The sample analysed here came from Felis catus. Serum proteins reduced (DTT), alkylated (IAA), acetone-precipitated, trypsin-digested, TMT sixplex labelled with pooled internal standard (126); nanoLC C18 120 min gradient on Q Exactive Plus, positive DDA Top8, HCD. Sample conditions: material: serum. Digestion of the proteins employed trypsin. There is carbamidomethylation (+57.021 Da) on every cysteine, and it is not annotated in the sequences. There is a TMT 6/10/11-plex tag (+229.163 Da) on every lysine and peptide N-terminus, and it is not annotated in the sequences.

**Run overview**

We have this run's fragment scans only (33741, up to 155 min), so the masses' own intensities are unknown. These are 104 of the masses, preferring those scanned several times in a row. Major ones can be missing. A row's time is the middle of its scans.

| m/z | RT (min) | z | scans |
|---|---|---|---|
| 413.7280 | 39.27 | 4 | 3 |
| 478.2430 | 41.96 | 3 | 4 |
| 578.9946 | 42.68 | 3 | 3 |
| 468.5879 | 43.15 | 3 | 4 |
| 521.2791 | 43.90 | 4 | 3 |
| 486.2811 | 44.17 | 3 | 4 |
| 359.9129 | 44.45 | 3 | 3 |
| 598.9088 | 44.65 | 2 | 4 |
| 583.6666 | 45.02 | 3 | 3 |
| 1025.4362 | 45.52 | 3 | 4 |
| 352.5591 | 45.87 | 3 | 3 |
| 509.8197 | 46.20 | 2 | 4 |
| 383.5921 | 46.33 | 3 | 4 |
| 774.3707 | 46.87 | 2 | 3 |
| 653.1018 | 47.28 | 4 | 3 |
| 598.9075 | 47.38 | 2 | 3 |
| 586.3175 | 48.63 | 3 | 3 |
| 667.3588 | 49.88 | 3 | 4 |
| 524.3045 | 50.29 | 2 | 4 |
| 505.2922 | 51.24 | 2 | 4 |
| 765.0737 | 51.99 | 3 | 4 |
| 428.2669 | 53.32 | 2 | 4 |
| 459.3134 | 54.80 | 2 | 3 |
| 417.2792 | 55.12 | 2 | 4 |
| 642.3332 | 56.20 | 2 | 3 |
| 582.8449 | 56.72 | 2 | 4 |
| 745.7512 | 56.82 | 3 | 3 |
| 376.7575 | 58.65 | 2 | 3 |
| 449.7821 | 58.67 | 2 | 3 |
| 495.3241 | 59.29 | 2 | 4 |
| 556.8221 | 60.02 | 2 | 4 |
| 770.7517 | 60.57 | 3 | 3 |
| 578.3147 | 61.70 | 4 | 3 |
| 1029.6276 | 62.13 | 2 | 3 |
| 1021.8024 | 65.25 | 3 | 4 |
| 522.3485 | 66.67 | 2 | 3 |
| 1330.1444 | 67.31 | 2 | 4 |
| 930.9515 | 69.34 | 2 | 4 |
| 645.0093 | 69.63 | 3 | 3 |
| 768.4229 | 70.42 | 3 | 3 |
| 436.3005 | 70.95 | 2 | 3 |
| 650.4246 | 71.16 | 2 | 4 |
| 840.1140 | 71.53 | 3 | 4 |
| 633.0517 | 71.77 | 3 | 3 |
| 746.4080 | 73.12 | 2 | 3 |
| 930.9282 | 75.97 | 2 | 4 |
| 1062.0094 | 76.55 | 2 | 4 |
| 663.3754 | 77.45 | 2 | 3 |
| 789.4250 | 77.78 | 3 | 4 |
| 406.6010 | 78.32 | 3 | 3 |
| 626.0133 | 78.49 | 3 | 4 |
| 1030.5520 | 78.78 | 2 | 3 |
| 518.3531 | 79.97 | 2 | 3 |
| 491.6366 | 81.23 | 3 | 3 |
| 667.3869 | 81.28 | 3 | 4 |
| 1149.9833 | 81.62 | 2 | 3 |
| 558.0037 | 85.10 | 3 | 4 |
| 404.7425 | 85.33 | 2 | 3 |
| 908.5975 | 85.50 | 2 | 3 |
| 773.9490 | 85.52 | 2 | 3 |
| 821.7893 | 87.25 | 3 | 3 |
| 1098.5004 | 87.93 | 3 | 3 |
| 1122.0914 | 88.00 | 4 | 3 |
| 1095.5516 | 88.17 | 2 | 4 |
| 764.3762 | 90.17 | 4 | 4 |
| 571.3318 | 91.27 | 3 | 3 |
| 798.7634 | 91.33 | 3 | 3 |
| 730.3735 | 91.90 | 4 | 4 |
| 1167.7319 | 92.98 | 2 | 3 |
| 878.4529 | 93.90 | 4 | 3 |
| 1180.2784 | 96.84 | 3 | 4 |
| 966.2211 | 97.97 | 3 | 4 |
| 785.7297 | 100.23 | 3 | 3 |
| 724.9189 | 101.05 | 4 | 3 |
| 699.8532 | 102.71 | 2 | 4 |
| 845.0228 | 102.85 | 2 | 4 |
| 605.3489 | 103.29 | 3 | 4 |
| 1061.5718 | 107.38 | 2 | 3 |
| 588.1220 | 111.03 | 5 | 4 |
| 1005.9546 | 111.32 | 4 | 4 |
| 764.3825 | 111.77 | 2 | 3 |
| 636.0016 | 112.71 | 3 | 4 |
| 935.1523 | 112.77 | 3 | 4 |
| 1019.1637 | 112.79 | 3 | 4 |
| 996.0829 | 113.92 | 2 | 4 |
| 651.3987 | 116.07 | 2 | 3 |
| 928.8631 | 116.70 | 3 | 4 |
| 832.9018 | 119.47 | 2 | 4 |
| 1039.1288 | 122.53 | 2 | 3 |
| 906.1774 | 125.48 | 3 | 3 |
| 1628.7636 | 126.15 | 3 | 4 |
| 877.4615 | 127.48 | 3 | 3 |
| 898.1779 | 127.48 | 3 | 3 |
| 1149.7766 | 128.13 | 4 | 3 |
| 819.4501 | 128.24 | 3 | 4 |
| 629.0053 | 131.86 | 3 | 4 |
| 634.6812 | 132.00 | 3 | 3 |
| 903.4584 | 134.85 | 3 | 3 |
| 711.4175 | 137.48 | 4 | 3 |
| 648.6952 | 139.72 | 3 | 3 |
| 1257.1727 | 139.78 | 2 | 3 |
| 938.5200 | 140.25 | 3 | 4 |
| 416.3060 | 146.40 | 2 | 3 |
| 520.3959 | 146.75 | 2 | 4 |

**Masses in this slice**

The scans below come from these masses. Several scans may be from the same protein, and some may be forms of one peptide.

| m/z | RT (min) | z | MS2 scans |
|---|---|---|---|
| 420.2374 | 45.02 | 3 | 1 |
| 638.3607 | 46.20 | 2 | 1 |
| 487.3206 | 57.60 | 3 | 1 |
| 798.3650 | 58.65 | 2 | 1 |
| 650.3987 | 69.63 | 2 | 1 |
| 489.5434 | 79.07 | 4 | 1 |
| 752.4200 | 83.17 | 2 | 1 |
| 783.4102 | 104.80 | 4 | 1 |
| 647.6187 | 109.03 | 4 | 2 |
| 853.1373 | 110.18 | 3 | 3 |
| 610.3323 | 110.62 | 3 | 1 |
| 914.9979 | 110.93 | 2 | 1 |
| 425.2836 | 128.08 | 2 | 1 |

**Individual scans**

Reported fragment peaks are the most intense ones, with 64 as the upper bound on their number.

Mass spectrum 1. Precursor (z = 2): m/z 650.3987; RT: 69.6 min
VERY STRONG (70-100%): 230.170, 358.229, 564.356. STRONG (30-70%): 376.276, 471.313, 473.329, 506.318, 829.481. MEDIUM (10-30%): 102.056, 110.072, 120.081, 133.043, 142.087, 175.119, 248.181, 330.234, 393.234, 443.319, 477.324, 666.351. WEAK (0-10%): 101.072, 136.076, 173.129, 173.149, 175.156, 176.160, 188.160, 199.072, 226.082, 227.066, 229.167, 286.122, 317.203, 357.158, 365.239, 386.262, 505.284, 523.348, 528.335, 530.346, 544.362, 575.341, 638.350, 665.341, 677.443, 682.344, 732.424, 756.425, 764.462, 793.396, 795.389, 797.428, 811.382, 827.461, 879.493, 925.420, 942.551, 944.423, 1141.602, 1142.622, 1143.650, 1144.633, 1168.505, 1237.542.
Peak annotations: y1 +K = 376.276, y2 +P = 473.329, y3 +A = 544.362, y5 +GM = 732.424, y6 +P = 829.481, y7 +I = 942.551, b1 +Q = 358.229, b2 +I = 471.313, b5 +PGM = 756.425, b6 +A = 827.461, a1 = 330.234, a2 = 443.319, int PGM = 286.122, int PGMA = 357.158, Q immonium = 101.072, intact tag = 230.170
Peptide matches:
#1 QIPGMAPK (0.99)
Protein: Ig lambda variable (A0A291NH88)

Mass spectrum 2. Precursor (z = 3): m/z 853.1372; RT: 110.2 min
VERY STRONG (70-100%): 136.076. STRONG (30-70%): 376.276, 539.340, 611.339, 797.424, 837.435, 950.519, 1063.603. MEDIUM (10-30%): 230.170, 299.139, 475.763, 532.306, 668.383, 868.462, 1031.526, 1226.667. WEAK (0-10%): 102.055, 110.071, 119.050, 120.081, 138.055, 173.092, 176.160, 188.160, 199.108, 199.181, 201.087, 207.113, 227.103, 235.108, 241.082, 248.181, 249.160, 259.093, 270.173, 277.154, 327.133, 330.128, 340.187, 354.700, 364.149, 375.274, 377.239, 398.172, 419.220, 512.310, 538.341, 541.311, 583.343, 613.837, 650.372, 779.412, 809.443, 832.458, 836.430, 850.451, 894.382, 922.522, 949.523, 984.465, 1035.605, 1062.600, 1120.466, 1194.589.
Peak annotations: nothing assigned
Peptide matches: none found

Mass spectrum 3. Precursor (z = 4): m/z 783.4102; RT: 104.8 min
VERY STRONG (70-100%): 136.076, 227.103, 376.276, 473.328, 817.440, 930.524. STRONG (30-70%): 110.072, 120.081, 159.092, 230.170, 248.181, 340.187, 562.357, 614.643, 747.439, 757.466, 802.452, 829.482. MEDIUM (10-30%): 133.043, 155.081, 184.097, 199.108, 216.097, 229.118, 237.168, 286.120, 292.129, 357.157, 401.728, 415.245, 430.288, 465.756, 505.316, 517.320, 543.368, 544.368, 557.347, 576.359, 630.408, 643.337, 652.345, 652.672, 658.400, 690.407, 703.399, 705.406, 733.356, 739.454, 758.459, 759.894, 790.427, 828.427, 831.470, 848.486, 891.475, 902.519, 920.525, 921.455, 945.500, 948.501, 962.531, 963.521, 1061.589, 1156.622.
Peak annotations: y1 +K = 376.276, y2 +P = 473.328, y2++ = 237.168, y3 +A = 544.368, y6 +PGM = 829.482, y6++ = 415.245, b2 +VT = 430.288, b3 +I = 543.368, b4 +S = 630.408, b5 +C = 790.427, b6 +T = 891.475, b7 +G = 948.501, b8 +I = 1061.589, int PGM = 286.120, int PGMA = 357.157, C(cam) immonium = 133.043, Y immonium = 136.076, W immonium = 159.092, intact tag = 230.170
Peptide matches:
#1 VTISCTGIDSYVGWYQQIPGMAPK as its M+1 isotope (0.85)
Protein: Ig lambda variable (A0A291NH88)

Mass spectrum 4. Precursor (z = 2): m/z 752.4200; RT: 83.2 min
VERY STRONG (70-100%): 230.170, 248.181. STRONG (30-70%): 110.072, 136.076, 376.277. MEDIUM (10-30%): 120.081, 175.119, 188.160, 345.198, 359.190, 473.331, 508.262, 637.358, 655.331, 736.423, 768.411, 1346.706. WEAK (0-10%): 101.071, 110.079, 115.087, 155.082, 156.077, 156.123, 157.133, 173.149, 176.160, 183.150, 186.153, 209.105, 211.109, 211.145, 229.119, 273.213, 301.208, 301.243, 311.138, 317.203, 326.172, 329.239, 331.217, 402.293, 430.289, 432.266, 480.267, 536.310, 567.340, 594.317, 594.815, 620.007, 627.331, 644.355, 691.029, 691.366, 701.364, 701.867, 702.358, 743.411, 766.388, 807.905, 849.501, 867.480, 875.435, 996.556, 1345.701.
Peak annotations: y1 +K = 376.277, y2 +C = 536.310, y3 +T = 637.358, y4 +V = 736.423, y5 +I = 849.501, y6 +F = 996.556, b1 +D = 345.198, b2 +Y = 508.262, b3 +F = 655.331, b4 +I = 768.411, b5 +V = 867.480, a1 = 317.203, a2 = 480.267, a3 = 627.331, p-H2O++ = 743.411, F immonium = 120.081, Y immonium = 136.076, intact tag = 230.170
Peptide matches:
#1 DYFIVTCK (0.99)
Protein: complement subcomponent C1r (C1R, A0ABI7YST5)

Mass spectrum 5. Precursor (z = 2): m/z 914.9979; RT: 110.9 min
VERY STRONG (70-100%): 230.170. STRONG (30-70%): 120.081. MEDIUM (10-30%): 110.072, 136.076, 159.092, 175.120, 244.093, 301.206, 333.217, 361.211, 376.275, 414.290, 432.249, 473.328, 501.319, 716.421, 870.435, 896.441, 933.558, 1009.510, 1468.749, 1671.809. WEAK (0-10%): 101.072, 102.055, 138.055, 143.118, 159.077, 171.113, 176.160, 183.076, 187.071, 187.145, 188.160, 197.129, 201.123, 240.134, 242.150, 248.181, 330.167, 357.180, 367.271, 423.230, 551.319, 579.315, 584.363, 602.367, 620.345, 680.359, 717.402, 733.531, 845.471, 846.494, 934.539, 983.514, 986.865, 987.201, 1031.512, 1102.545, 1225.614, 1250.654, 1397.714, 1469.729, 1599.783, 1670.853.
Peak annotations: y1 +R = 175.120, y8 = 933.558, y11 +TTD = 1250.654, b1 +M = 361.211, b2 +A = 432.249, b3 +F = 579.315, b4 +T = 680.359, b6 +TD = 896.441, b7 +L = 1009.510, b9-H2O = 1225.614, a1 = 333.217, a3 = 551.319, int TDL = 330.167, Q immonium = 101.072, F immonium = 120.081, intact tag = 230.170
Peptide matches:
#1 MAFTTDLFSLVAQR (0.99)
Protein: Serpin domain-containing protein (SERPINF2, A0ABI8AJH7)

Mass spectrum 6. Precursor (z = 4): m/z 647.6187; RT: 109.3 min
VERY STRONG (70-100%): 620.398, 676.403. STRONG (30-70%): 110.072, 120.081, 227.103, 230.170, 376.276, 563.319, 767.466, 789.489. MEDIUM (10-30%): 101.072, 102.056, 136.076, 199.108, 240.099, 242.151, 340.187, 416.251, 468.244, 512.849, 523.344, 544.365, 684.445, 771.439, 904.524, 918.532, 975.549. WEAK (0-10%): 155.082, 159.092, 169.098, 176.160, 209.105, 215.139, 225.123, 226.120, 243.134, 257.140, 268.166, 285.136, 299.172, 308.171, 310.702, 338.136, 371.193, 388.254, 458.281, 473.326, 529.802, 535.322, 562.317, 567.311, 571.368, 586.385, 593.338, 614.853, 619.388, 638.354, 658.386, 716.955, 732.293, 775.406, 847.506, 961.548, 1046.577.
Peak annotations: y1 +K = 376.276, y2 +F = 523.344, y3 +P = 620.398, y3++ = 310.702, y4 +F = 767.466, y5 +H = 904.524, y9++ = 658.386, y11++ +PE = 771.439, b1 +W = 416.251, b2 +F = 563.319, b3 +L = 676.403, b4 +L = 789.489, b5 +E = 918.532, y8-NH3++ = 593.338, a1 = 388.254, a2 = 535.322, int PE-CO = 199.108, int AH = 209.105, int LE-CO = 215.139, int LE-H2O = 225.123, int QP = 226.120, int PE = 227.103, int IQ = 242.151, int LE = 243.134, int HF-CO = 257.140, int HF = 285.136, int QVA = 299.172, int VAH = 308.171, int PEI = 340.187, int LEQ = 371.193, int LEQP = 468.244, int PEIQV = 567.311, int PEIQVA = 638.354, Q immonium = 101.072, E immonium = 102.056, H immonium = 110.072, F immonium = 120.081, W immonium = 159.092, intact tag = 230.170
Peptide matches:
#1 WFLLEQPEIQVAHFPFK (0.99)
Protein: Serpin domain-containing protein (SERPINF2, A0ABI8AJH7)

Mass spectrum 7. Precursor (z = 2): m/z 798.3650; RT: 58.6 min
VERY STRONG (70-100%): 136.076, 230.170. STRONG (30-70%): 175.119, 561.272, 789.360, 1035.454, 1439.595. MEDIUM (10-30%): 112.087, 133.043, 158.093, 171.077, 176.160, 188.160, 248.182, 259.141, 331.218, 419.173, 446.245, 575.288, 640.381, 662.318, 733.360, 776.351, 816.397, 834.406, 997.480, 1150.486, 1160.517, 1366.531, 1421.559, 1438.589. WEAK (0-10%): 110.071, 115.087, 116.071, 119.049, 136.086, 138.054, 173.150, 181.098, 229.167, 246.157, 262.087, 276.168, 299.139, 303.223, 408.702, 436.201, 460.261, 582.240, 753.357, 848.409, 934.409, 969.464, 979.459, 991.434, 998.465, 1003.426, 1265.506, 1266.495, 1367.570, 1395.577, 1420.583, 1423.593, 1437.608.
Peak annotations: y1 +R = 175.119, y2 +T = 276.168, y3 +C = 436.201, y7 = 934.409, y10 +EDS = 1265.506, b1 +T = 331.218, b2 +E = 460.261, b3 +D = 575.288, b4 +S = 662.318, b5 +A = 733.360, b6 +T = 834.406, b7 +Y = 997.480, b8 +Y = 1160.517, y1-NH3 = 158.093, y2-NH3 = 259.141, y3-NH3 = 419.173, y4-NH3 = 582.240, y8-H2O = 1003.426, b6-H2O = 816.397, b7-H2O = 979.459, a1 = 303.223, p-H2O++ = 789.360, int CT = 262.087, R-NH3 immonium = 112.087, C(cam) immonium = 133.043, Y immonium = 136.076, intact tag = 230.170
Peptide matches:
#1 TEDSATYYCTR (0.75)

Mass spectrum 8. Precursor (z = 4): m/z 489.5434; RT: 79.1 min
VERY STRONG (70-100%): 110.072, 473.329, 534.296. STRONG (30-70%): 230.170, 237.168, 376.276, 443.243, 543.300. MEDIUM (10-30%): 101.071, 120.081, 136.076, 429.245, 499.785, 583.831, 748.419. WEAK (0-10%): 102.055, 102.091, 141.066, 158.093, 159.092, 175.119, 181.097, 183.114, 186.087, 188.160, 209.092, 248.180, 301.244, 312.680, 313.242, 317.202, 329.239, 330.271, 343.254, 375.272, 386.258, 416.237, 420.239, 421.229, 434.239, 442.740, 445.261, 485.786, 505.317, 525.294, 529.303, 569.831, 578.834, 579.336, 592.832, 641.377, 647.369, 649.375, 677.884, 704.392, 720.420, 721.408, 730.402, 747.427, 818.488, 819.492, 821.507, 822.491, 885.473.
Peak annotations: y1 +K = 376.276, y2 +P = 473.329, y2++ = 237.168, b1 +V = 329.239, b5 = 647.369, b6 +T = 748.419, b7 +H = 885.473, b7++ = 443.243, b8++ +L = 499.785, b9++ +S = 543.300, b10++ +V = 592.832, b11++ +L = 649.375, b12++ +G = 677.884, y4-NH3 = 641.377, b6-H2O = 730.402, b7-H2O++ = 434.239, b9-H2O++ = 534.296, b10-H2O++ = 583.831, a1 = 301.244, a6 = 720.420, int GQ-CO = 158.093, int GQ = 186.087, Q immonium = 101.071, H immonium = 110.072, F immonium = 120.081, intact tag = 230.170
Peptide matches:
#1 VFGGGTHLSVLGQPK (0.99)
Protein: Ig lambda variable (A0A291NH88)

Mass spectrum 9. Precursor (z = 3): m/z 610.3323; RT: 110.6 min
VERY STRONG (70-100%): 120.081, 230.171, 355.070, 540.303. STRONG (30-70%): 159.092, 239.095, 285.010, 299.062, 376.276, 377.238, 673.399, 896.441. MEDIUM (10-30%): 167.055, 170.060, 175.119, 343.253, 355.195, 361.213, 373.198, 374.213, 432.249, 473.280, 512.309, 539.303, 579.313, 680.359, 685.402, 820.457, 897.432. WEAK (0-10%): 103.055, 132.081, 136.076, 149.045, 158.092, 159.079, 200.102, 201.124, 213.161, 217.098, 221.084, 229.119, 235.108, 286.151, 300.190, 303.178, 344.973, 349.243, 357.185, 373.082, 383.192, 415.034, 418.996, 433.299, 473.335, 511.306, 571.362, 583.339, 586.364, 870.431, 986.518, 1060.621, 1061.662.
The same neutral mass as scan 5, in a different charge state and at about the same time. Shared peaks include scan 5's b1, b2, b3, b4, b6 and y1.
Peak annotations: y1 +R = 175.119, y2 +Q = 303.178, y3 +A = 374.213, y4 +V = 473.280, y5 +L = 586.364, y6 +S = 673.399, y7 +F = 820.457, b1 +M = 361.213, b2 +A = 432.249, b3 +F = 579.313, b4 +T = 680.359, b6 +TD = 896.441, y1-NH3 = 158.092, y2-NH3 = 286.151, y3-NH3 = 357.185, int SLV = 300.190, F immonium = 120.081, intact tag = 230.171
Peptide matches:
#1 MAFTTDLFSLVAQR (0.99)
Protein: Serpin domain-containing protein (SERPINF2, A0ABI8AJH7)

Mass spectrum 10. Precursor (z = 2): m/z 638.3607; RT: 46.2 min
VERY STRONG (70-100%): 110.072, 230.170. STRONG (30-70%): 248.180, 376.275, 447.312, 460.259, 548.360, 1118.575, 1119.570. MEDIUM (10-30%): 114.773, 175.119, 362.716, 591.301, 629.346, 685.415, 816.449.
Peak annotations: y1 +K = 376.275, y2 +A = 447.312, y3 +T = 548.360, y4 +H = 685.415, b2 +TE = 460.259, b3 +M = 591.301, H immonium = 110.072, intact tag = 230.170
Peptide matches:
#1 TEMHTAK (0.99)
Protein: Ig-like domain-containing protein (A0ABI7Y2L6)

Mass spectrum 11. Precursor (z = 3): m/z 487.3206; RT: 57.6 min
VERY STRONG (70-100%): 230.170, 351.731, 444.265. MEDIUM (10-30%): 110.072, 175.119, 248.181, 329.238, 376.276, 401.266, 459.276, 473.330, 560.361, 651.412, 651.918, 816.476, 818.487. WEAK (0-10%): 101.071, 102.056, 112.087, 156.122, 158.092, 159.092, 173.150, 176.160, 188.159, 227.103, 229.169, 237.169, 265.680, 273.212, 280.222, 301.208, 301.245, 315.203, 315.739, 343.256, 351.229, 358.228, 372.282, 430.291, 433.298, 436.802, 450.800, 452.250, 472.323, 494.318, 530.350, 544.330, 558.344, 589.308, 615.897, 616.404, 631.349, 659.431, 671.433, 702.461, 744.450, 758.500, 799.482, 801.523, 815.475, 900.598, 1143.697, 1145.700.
Peak annotations: y1 +K = 376.276, y2 +P = 473.330, y2++ = 237.169, y3 +S = 560.361, b1 +V = 329.238, b2 +D = 444.265, b4 +VK = 900.598, b4++ = 450.800, b5++ +S = 494.318, a1 = 301.245, intact tag = 230.170
Peptide matches:
#1 VDVKSPK (0.75)
#2 VDKVSPK (0.15)
The peaks leave doubt about the order of one residue pair.
Protein: AHNAK nucleoprotein (AHNAK, A0ABI8ARF9), if the peptide is right

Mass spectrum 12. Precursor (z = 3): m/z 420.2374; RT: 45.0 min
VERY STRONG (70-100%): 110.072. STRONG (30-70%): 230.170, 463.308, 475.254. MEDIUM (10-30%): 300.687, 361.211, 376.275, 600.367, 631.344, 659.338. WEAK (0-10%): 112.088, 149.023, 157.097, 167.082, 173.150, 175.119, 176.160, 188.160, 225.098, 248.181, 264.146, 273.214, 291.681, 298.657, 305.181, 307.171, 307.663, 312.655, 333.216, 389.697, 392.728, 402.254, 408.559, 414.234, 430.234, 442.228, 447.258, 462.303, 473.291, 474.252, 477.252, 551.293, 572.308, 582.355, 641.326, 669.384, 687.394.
Peak annotations: y1 +K = 376.275, y2 +S = 463.308, y3 +H = 600.367, y3++ = 300.687, y4 +S = 687.394, y5++ +P = 392.728, b1 +M = 361.211, b2 +N = 475.254, b3 +P = 572.308, b4 +S = 659.338, y3-H2O = 582.355, y3-H2O++ = 291.681, y4-H2O = 669.384, b4-H2O = 641.326, b5-H2O++ = 389.697, a1 = 333.216, a2 = 447.258, a4 = 631.344, p-H2O+++ = 414.234, int SH = 225.098, H immonium = 110.072, intact tag = 230.170
Peptide matches:
#1 MNPSHSK (0.99)
Protein: Biotinidase (BTD, A0ABI7ZYL9)

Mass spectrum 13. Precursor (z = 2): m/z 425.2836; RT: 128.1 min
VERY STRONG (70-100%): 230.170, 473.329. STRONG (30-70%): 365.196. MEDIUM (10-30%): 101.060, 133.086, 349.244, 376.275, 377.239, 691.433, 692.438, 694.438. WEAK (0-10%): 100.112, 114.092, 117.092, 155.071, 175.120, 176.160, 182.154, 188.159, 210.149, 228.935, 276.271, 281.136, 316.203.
Peak annotations: nothing assigned
Peptide matches: unknown

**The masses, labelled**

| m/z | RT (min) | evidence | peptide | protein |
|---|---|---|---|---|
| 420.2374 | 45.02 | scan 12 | MNPSHSK | BTD |
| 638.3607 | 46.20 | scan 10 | TEMHTAK | Ig-like domain-containing protein (A0ABI7Y2L6) |
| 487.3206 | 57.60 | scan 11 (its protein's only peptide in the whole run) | VDVKSPK (uncertain) | AHNAK, if the peptide is right (rests on one peptide) |
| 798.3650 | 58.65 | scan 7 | TEDSATYYCTR (uncertain) | - |
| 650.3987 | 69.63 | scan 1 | QIPGMAPK | Ig lambda variable (A0A291NH88) |
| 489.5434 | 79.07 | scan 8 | VFGGGTHLSVLGQPK | Ig lambda variable (A0A291NH88) |
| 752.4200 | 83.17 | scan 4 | DYFIVTCK | C1R |
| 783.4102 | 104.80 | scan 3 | VTISCTGIDSYVGWYQQIPGMAPK as its M+1 isotope | Ig lambda variable (A0A291NH88) |
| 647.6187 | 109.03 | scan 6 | WFLLEQPEIQVAHFPFK | SERPINF2 |
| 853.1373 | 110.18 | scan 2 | not assigned | - |
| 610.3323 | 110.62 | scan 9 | MAFTTDLFSLVAQR | SERPINF2 |
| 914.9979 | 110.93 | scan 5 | MAFTTDLFSLVAQR | SERPINF2 |
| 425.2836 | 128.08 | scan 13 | not assigned | - |

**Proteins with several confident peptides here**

- Scans 1, 3 and 8: 3 peptides of Ig lambda variable (A0A291NH88). These scans cover residues 37-60 and 114-128 of its 186 residues.
- Scans 5, 6 and 9: 2 peptides of Serpin domain-containing protein (SERPINF2, A0ABI8AJH7). These scans cover residues 95-108 and 285-301 of its 499 residues.